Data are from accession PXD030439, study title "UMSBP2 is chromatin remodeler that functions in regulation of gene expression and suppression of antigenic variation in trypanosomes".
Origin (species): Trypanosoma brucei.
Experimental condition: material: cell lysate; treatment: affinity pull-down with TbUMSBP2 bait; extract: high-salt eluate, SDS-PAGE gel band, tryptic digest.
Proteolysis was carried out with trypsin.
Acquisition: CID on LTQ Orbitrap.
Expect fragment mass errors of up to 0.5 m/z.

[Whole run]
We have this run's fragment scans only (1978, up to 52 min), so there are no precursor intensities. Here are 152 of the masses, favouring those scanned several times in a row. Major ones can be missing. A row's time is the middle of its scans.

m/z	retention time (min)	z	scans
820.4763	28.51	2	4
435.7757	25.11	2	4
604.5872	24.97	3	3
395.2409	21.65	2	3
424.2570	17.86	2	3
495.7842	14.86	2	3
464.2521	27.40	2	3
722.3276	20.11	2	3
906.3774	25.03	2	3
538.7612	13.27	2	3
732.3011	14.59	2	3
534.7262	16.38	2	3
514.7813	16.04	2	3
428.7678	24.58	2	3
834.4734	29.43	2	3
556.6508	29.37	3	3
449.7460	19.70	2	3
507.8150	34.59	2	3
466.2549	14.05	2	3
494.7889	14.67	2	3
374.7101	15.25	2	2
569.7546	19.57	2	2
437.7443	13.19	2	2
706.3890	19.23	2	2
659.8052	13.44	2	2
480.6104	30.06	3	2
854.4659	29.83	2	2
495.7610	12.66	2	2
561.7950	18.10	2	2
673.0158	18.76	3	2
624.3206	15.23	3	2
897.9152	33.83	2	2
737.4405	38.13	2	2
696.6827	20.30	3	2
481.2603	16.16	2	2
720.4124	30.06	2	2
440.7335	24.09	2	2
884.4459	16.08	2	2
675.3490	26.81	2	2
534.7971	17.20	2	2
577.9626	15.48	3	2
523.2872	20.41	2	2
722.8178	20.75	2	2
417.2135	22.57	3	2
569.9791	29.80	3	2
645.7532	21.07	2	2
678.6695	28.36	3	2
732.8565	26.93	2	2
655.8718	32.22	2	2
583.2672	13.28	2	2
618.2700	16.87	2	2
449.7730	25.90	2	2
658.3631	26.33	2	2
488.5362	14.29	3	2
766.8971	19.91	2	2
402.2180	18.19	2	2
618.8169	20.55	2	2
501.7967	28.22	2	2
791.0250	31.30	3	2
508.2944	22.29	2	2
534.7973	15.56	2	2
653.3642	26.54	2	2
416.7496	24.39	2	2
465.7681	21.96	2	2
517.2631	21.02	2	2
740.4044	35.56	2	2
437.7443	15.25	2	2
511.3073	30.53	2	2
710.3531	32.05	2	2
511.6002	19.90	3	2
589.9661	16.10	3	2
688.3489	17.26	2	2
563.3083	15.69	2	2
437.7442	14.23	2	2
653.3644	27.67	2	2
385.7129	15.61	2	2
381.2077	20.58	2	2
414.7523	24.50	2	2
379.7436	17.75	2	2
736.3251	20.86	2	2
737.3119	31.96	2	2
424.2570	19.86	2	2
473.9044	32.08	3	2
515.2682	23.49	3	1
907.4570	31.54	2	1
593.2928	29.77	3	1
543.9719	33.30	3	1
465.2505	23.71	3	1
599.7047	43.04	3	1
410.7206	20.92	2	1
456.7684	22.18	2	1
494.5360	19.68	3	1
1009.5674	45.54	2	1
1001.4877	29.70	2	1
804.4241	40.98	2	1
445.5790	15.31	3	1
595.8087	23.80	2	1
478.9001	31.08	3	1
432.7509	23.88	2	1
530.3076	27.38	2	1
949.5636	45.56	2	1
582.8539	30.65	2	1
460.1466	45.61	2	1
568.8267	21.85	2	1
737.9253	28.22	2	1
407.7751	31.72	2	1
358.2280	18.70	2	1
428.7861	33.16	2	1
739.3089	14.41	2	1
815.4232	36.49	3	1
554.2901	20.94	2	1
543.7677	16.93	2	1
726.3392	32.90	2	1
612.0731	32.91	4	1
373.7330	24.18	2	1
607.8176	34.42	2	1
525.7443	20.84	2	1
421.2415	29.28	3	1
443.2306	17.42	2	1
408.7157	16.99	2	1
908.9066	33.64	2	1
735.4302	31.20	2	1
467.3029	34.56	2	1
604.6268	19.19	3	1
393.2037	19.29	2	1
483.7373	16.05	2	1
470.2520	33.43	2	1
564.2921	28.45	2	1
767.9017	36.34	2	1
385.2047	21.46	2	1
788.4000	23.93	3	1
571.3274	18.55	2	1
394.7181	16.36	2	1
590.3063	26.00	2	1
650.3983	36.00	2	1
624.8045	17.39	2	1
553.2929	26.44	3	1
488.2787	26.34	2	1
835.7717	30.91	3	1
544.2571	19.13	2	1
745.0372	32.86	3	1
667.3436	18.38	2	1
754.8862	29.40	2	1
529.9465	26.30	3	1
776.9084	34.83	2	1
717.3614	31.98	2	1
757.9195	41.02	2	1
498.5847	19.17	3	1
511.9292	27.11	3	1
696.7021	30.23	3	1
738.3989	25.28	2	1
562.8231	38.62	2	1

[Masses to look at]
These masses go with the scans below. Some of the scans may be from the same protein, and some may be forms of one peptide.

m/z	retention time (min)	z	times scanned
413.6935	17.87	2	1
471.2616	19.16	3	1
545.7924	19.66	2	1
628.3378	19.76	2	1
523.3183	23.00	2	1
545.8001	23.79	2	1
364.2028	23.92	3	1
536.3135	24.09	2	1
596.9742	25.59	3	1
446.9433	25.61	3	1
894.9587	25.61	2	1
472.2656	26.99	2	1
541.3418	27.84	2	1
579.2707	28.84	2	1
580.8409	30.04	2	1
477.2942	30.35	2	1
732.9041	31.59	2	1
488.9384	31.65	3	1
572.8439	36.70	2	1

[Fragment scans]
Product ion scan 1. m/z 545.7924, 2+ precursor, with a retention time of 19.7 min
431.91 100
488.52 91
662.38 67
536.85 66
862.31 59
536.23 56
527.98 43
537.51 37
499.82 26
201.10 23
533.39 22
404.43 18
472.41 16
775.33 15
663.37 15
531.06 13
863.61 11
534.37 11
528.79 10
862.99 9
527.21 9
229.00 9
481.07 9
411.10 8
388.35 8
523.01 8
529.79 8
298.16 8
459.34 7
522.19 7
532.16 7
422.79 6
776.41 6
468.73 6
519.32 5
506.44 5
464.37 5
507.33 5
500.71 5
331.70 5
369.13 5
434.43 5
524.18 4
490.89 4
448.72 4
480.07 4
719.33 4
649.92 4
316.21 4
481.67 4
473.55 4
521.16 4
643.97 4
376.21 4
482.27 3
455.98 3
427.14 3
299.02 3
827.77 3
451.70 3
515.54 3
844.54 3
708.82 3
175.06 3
Identified fragments:
  175.06 y1
  404.43 y3
  533.39 y4
  662.38 y5
  775.33 y6
  388.35 y6++
  862.31 y7
  431.91 y7++
  488.52 y8++
  229.00 b2
  316.21 b3
  844.54 y7-H2O
  298.16 b3-H2O
  411.10 b4-H2O
  201.10 a2
  536.85 p-H2O++
  663.37 y5 M+1
  776.41 y6 M+1
Peptide call: DISIEETKR (confidence 0.99)

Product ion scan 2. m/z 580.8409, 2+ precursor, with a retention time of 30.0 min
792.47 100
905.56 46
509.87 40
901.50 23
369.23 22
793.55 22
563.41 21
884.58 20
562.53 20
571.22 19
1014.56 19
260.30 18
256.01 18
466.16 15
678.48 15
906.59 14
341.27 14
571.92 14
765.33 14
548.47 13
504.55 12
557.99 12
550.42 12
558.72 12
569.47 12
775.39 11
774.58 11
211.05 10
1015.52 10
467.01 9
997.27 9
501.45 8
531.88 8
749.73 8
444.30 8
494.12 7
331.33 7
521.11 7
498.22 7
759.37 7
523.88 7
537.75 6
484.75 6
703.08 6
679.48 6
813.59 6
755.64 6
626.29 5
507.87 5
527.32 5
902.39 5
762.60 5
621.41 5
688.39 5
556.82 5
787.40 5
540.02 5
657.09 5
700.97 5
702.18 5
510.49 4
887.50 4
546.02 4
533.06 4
Identified fragments:
  260.30 y2
  331.33 y3
  444.30 y4
  678.48 y6
  792.47 y7
  905.56 y8
  509.87 y9++
  369.23 b4
  901.50 b9
  1014.56 b10
  775.39 y7-NH3
  887.50 y8-H2O
  813.59 b8-NH3
  884.58 b9-NH3
  341.27 a4
  571.92 p-H2O++
  679.48 y6 M+1
  793.55 y7 M+1
  902.39 b9 M+1
  906.59 y8 M+1
  1015.52 b10 M+1
Peptide call: AALINSM(ox)LALK (confidence 0.99)

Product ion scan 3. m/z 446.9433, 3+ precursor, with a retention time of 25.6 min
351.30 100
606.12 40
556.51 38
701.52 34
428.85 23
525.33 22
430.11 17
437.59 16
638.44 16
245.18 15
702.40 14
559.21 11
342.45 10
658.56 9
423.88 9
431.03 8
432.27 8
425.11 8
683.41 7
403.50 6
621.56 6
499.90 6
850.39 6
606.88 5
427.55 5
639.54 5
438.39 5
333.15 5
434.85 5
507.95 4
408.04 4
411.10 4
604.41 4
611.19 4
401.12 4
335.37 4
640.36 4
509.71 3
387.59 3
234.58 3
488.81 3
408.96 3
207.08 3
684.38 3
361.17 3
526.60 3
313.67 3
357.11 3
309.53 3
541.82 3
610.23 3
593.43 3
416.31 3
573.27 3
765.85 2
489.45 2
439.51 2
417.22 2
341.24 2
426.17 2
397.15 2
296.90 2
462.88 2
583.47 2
Identified fragments:
  245.18 y4++
  701.52 y6
  351.30 y6++
  499.90 y9++
  556.51 y10++
  606.12 y11++
  341.24 b3
  525.33 b5
  638.44 b6
  639.54 b6 M+1
  702.40 y6 M+1
Peptide call: KVLIAIPDGREK (confidence 0.98)

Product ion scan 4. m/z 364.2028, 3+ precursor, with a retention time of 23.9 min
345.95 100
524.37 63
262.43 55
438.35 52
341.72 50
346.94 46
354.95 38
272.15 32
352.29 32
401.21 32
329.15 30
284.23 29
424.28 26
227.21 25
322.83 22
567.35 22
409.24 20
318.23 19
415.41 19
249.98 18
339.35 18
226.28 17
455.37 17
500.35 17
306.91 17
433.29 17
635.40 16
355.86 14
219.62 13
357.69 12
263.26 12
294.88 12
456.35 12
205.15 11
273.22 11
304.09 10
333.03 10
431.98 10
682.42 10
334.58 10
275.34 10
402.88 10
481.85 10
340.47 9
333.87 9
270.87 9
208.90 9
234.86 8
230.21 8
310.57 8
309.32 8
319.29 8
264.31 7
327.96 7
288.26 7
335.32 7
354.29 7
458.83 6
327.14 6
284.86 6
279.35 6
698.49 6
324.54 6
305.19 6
Identified fragments:
  262.43 y2
  409.24 y3
  524.37 y4
  433.29 y7++
  481.85 y8++
  226.28 b2
  339.35 b3
  438.35 b4
  567.35 b5
  284.23 b5++
  682.42 b6
  341.72 b6++
  415.41 b7++
  458.83 b8++
Peptide call: KPIVEDFSR (confidence 0.99)

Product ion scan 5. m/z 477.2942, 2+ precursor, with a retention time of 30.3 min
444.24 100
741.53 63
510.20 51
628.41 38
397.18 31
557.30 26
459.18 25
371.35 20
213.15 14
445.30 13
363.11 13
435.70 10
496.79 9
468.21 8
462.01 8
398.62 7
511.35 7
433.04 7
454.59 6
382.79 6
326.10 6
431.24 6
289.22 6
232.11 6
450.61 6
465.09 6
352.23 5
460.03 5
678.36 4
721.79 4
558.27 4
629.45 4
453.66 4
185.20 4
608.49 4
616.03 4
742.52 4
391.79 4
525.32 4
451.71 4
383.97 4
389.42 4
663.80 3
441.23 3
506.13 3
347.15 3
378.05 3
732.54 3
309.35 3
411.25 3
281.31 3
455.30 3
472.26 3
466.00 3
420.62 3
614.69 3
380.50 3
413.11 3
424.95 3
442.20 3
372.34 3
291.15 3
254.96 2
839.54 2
Identified fragments:
  232.11 y2
  347.15 y3
  444.24 y4
  557.30 y5
  628.41 y6
  741.53 y7
  371.35 y7++
  213.15 b2
  326.10 b3
  397.18 b4
  510.20 b5
  185.20 a2
  468.21 p-H2O++
  445.30 y4 M+1
  511.35 b5 M+1
  558.27 y5 M+1
  629.45 y6 M+1
  742.52 y7 M+1
Peptide call: VLIAIPDGR (confidence 0.99)

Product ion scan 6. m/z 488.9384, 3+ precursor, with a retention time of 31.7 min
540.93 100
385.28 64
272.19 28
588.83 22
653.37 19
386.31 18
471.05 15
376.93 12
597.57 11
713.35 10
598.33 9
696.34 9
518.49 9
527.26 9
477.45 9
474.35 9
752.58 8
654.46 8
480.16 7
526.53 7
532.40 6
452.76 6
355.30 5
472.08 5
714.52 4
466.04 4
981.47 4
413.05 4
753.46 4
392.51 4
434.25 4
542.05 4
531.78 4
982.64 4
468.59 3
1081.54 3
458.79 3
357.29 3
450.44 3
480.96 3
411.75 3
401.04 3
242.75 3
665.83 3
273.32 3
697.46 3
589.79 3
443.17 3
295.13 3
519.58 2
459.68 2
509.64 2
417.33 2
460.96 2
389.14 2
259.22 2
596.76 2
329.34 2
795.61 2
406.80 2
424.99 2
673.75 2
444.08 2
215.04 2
Identified fragments:
  272.19 y2
  385.28 y3
  598.33 y5
  713.35 y6
  357.29 y6++
  406.80 y7++
  653.37 b5
  376.93 b6++
  434.25 b7++
  981.47 b8
  540.93 b9++
  597.57 b10++
  696.34 y6-NH3
  386.31 y3 M+1
  654.46 b5 M+1
  697.46 y6-NH3 M+1
  714.52 y6 M+1
Peptide call: RGYYIVDNVIPR (confidence 0.99)

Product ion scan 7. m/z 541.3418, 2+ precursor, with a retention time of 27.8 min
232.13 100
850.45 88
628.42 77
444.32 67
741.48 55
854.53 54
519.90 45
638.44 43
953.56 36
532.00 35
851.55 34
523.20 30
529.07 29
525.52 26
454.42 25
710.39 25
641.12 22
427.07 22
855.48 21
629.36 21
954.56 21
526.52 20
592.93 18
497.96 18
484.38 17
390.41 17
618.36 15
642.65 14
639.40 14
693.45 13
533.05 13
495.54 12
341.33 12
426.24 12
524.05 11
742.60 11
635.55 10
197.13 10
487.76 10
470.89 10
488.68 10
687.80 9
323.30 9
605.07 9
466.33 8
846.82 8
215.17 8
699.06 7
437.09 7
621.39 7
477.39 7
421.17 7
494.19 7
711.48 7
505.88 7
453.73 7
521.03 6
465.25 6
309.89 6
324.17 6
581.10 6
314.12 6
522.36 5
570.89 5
Relative to scan 5, this peptide measures about 128.10 Da heavier. The peaks in common include that scan's y2, y4, y6 and y7. Moved by the same mass: scan 5's b2 to 341.33 (b3 here), b3 to 454.42 (b4 here), b4 to 525.52 (b5 here), b5 to 638.44 (b6 here).
Identified fragments:
  232.13 y2
  444.32 y4
  628.42 y6
  741.48 y7
  854.53 y8
  953.56 y9
  477.39 y9++
  341.33 b3
  454.42 b4
  525.52 b5
  638.44 b6
  850.45 b8
  215.17 y2-NH3
  323.30 b3-H2O
  621.39 b6-NH3
  532.00 p-H2O++
  629.36 y6 M+1
  639.40 b6 M+1
  742.60 y7 M+1
  851.55 b8 M+1
  855.48 y8 M+1
  954.56 y9 M+1
Peptide call: KVLIAIPDGR (confidence 0.99)

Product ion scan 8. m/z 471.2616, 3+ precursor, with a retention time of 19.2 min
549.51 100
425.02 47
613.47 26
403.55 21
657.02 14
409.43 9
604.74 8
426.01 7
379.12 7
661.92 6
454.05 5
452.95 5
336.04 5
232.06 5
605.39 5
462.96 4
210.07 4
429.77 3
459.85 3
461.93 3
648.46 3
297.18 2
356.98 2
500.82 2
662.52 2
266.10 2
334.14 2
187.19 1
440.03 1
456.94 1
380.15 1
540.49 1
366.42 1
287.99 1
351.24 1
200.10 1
Identified fragments:
  429.77 y8++
  500.82 y10++
  549.51 y11++
  613.47 y12++
  409.43 y12+++
  657.02 y13++
  297.18 b3-H2O
  604.74 y12-H2O++ or y12-NH3++
Peptide call: VSQPAAANDLAAKR (confidence 0.90)

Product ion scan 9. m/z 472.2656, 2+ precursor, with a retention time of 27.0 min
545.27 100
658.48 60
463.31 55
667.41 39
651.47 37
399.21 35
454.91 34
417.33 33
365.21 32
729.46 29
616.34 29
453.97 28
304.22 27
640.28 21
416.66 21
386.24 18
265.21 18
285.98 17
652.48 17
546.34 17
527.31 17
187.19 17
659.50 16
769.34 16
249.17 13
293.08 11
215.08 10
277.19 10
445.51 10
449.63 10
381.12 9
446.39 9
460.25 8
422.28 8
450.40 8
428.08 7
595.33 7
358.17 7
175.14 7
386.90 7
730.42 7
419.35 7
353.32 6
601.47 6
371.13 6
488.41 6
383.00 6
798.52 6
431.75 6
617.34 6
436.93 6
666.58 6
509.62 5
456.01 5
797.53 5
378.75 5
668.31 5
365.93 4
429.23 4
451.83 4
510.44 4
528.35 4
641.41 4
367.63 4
Identified fragments:
  175.14 y1
  304.22 y2
  417.33 y3
  545.27 y4
  658.48 y5
  386.24 y6++
  285.98 b3
  399.21 b4
  527.31 b5
  640.28 b6
  769.34 b7
  381.12 b4-H2O
  463.31 p-H2O++
  546.34 y4 M+1
  659.50 y5 M+1
Peptide call: GDIIQLER (confidence 0.99)

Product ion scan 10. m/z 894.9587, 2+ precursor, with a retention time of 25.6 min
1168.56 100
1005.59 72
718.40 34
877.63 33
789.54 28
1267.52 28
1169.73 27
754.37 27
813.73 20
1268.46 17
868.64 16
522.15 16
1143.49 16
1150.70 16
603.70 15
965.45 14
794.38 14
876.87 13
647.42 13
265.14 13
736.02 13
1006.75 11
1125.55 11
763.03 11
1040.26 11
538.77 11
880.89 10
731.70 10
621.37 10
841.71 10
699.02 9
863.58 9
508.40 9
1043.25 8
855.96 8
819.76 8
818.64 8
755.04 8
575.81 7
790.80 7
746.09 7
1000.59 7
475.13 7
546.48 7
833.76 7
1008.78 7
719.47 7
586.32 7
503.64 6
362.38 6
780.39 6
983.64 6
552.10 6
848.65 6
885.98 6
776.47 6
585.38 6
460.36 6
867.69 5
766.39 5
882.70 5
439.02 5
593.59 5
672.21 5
Identified fragments:
  546.48 y5
  647.42 y6
  718.40 y7
  789.54 y8
  1005.59 y10
  1168.56 y11
  699.02 y13++
  763.03 y14++
  265.14 b2
  522.15 b4
  621.37 b5
  575.81 y11-H2O++
  766.39 b6-H2O
  1125.55 b10-NH3
  885.98 p-H2O++
  719.47 y7 M+1
  1006.75 y10 M+1
  1169.73 y11 M+1
Peptide call: YTQEVYSEAATSALKK (confidence 0.99)

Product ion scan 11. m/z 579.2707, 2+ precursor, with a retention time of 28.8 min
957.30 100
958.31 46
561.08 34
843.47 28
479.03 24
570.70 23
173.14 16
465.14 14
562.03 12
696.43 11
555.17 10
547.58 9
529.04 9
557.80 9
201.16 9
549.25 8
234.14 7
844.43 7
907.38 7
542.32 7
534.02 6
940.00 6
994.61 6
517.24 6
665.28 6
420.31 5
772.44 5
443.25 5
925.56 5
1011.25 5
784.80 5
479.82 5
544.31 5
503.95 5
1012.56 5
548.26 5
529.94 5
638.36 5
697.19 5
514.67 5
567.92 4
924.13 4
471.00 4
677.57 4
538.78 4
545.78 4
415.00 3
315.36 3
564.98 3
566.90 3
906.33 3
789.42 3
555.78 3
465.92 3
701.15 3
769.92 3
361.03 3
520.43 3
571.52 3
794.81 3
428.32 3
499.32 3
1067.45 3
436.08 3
Identified fragments:
  234.14 y2
  420.31 y3
  549.25 y4
  696.43 y5
  843.47 y6
  957.30 y7
  479.03 y7++
  529.04 y8++
  201.16 b2
  315.36 b3
  906.33 b7-H2O
  907.38 b7-NH3
  173.14 a2
  844.43 y6 M+1
  958.31 y7 M+1
Peptide call: TVNFM(ox)EWSK (confidence 0.99)

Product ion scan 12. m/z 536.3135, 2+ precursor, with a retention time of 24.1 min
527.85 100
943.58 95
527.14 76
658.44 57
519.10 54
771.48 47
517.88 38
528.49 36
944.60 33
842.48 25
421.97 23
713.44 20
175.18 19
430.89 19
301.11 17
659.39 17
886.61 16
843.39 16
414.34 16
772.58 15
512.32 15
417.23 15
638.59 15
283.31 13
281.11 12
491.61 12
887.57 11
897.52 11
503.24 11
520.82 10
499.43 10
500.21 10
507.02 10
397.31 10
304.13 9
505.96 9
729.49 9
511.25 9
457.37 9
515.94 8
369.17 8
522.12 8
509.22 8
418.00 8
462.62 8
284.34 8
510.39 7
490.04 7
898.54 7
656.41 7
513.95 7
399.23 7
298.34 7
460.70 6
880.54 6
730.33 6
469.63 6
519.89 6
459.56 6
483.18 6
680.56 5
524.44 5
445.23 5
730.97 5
Compared with scan 9, this peptide measures about 128.10 Da heavier. Recurring here: that scan's y1, y2, y3 and y5. Shifted by that mass: that scan's b3 to 414.34 (b4 here), b7 to 897.52 (b8 here).
Identified fragments:
  175.18 y1
  304.13 y2
  417.23 y3
  658.44 y5
  771.48 y6
  886.61 y7
  943.58 y8
  301.11 b3
  414.34 b4
  897.52 b8
  399.23 y3-H2O
  283.31 b3-H2O
  397.31 b4-NH3
  509.22 b5-H2O
  880.54 b8-NH3
  659.39 y5 M+1
  772.58 y6 M+1
  887.57 y7 M+1
  898.54 b8 M+1
  944.60 y8 M+1
Peptide call: KGDIIQLER (confidence 0.99)

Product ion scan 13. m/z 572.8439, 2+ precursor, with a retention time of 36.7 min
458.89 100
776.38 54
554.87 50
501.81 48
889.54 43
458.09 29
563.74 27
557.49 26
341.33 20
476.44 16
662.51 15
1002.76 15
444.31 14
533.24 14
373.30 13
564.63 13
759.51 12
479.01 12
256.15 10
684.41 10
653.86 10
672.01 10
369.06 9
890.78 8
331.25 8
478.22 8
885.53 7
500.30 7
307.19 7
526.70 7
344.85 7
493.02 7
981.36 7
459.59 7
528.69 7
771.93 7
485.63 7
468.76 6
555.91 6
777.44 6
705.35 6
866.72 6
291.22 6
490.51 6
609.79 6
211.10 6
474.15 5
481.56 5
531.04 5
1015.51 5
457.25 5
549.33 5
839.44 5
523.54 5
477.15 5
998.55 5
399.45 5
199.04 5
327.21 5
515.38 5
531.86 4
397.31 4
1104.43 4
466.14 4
Compared with scan 2, this peptide measures about 15.99 Da lighter. The peaks in common include scan 2's y3 and y4. Shifted by that mass: scan 2's b9 to 885.53, b10 to 998.55, y6 to 662.51, y7 to 776.38, y8 to 889.54.
Identified fragments:
  331.25 y3
  444.31 y4
  662.51 y6
  776.38 y7
  889.54 y8
  1002.76 y9
  501.81 y9++
  256.15 b3
  885.53 b9
  998.55 b10
  684.41 b7-NH3
  341.33 a4
  563.74 p-H2O++
  777.44 y7 M+1
Peptide call: AALINSMLALK (confidence 0.99)

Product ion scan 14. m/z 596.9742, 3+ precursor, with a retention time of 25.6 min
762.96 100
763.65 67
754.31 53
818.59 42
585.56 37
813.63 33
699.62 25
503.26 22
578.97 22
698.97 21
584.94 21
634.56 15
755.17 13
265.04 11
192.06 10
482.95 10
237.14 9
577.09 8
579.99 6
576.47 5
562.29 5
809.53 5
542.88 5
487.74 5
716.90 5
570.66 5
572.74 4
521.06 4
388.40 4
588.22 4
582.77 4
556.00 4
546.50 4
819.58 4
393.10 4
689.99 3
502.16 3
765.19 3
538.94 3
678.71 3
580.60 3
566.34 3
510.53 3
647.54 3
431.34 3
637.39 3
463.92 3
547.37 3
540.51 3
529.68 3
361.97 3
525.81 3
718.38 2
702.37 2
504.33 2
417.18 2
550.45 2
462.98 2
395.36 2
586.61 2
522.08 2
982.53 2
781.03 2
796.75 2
Same neutral mass as scan 10, at another charge and at about the same time. Recurring here: that scan's b2, y5, y6, y7, y13++ and y14++.
Identified fragments:
  388.40 y3
  546.50 y5
  647.54 y6
  718.38 y7
  395.36 y8++
  503.26 y10++
  584.94 y11++
  634.56 y12++
  698.97 y13++
  762.96 y14++
  813.63 y15++
  265.04 b2
  393.10 b3
  237.14 a2
Peptide call: YTQEVYSEAATSALKK (confidence 0.99)

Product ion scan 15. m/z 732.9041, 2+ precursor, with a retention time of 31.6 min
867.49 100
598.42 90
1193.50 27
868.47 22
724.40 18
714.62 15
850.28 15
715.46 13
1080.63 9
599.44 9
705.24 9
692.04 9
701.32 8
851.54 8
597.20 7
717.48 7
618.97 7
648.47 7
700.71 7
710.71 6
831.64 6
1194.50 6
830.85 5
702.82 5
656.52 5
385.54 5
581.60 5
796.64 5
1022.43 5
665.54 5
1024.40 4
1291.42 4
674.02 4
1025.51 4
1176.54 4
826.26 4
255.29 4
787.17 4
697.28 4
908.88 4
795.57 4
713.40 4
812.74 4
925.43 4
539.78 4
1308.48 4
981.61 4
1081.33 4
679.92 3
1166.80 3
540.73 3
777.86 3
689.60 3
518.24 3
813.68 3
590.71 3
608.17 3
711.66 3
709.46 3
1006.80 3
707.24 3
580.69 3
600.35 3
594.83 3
Same neutral mass as scan 6, in a different charge state and at about the same time. Recurring here: that scan's b8, y5 and y6.
Identified fragments:
  598.42 y5
  713.40 y6
  867.49 b7
  981.61 b8
  1080.63 b9
  1193.50 b10
  255.29 y2-NH3
  795.57 y7-NH3
  850.28 b7-NH3
  599.44 y5 M+1
  868.47 b7 M+1
  1194.50 b10 M+1
Peptide call: RGYYIVDNVIPR (confidence 0.99)

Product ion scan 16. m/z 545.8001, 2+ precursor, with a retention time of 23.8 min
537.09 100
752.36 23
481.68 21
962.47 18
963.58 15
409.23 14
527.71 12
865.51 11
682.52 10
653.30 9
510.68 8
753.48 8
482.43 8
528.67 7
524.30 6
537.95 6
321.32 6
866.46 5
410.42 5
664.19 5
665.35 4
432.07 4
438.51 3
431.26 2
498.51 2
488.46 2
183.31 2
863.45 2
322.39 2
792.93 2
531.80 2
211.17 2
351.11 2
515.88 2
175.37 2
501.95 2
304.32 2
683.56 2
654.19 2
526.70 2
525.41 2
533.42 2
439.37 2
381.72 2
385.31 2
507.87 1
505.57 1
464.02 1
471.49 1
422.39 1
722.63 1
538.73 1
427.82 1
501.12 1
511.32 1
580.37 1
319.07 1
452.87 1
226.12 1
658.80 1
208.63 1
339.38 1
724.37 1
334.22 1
Same neutral mass as scan 4, in a different charge state and at about the same time. Recurring here: that scan's b4, b6, y3, y4 and y8++.
Identified fragments:
  409.23 y3
  524.30 y4
  653.30 y5
  752.36 y6
  865.51 y7
  962.47 y8
  481.68 y8++
  438.51 b4
  682.52 b6
  321.32 b3-H2O
  537.09 p-H2O++
  525.41 y4 M+1
  654.19 y5 M+1
  683.56 b6 M+1
  753.48 y6 M+1
  866.46 y7 M+1
Peptide call: KPIVEDFSR (confidence 0.99)

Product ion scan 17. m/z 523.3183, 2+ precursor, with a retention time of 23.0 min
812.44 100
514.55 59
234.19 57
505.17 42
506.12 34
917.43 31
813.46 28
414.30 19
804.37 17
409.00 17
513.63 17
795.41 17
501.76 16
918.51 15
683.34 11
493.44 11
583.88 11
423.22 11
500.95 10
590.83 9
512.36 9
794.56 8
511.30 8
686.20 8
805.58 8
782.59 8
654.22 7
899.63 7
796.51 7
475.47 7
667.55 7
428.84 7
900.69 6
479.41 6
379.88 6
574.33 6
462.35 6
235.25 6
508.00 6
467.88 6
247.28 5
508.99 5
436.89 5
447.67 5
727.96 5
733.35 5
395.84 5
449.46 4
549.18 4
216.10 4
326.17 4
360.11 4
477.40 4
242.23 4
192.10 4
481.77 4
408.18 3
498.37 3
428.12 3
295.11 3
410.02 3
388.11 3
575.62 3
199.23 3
Identified fragments:
  234.19 y2
  804.37 y7
  917.43 y8
  242.23 b2
  812.44 b7
  216.10 y2-H2O
  326.17 b3-NH3
  795.41 b7-NH3
  514.55 p-H2O++
  796.51 b7-NH3 M+1
  813.46 b7 M+1
  918.51 y8 M+1
Peptide call: KLTQLIDSK (confidence 0.85)

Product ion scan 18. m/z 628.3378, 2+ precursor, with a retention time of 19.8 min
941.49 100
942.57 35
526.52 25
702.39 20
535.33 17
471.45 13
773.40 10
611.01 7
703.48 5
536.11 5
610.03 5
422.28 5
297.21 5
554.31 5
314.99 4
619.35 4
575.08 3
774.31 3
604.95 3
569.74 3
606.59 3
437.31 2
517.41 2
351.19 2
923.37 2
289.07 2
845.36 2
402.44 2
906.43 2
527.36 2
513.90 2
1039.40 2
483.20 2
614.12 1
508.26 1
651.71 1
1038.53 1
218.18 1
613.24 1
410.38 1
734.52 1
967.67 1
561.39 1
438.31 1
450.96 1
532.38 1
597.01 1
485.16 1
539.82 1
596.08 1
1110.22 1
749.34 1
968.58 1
Identified fragments:
  218.18 y2
  289.07 y3
  517.41 y5
  702.39 y7
  773.40 y8
  941.49 y10
  471.45 y10++
  535.33 y11++
  554.31 b6
  1038.53 b11
  923.37 y10-H2O
  526.52 y11-H2O++
  297.21 b3-H2O
  619.35 p-H2O++
  703.48 y7 M+1
  774.31 y8 M+1
  942.57 y10 M+1
Peptide call: VSQPAAANDLAAK (confidence 0.99)

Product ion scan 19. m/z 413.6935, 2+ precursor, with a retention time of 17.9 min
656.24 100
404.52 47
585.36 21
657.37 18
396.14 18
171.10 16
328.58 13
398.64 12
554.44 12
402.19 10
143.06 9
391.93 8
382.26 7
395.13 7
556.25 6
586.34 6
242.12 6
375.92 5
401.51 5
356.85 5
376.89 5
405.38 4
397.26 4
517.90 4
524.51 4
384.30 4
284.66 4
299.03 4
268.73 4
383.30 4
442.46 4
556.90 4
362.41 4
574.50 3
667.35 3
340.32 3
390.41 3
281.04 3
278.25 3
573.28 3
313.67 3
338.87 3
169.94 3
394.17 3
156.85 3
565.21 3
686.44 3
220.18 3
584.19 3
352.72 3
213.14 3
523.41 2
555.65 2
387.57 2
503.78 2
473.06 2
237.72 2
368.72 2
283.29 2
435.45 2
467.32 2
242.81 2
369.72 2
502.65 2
Identified fragments:
  585.36 y4
  656.24 y5
  328.58 y5++
  171.10 b2
  242.12 b3
  565.21 b5
  143.06 a2
  404.52 p-H2O++
  586.34 y4 M+1
  657.37 y5 M+1
Peptide call: GLAYC(cam)DK (confidence 0.80)

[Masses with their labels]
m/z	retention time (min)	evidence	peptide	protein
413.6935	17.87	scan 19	GLAYC(cam)DK (uncertain)	Tb06.26G9.450, if the peptide is right
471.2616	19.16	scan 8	VSQPAAANDLAAKR	Tb06.26G9.450
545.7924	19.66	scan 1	DISIEETKR	Tb06.26G9.450
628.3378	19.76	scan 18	VSQPAAANDLAAK	Tb06.26G9.450
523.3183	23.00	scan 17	KLTQLIDSK	Tb06.26G9.450
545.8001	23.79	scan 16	KPIVEDFSR	Tb06.26G9.450
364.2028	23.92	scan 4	KPIVEDFSR	Tb06.26G9.450
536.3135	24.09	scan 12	KGDIIQLER	Tb06.26G9.450
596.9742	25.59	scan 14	YTQEVYSEAATSALKK	Tb06.26G9.450
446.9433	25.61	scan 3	KVLIAIPDGREK	Tb06.26G9.450
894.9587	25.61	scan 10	YTQEVYSEAATSALKK	Tb06.26G9.450
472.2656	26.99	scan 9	GDIIQLER	Tb06.26G9.450
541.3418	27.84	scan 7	KVLIAIPDGR	Tb06.26G9.450
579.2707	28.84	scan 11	TVNFM(ox)EWSK	Tb06.26G9.450
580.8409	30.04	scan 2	AALINSM(ox)LALK	Tb06.26G9.450
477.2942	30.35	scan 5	VLIAIPDGR	Tb06.26G9.450
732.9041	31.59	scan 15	RGYYIVDNVIPR	Tb06.26G9.450
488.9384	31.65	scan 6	RGYYIVDNVIPR	Tb06.26G9.450
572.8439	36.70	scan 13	AALINSMLALK	Tb06.26G9.450

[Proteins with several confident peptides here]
- Scans 1, 2, 3, 4, 5, 6, 7, 8, 9, 10, 11, 12, 13, 14, 15, 16, 17 and 18: 14 peptides of glutamate--tRNA ligase (Tb06.26G9.450, Q587C5). These scans cover residues 72-82, 169-177, 273-281, 293-301, 339-347, 507-554 and 571-584 of its 607 residues. Scan 19 may belong here too.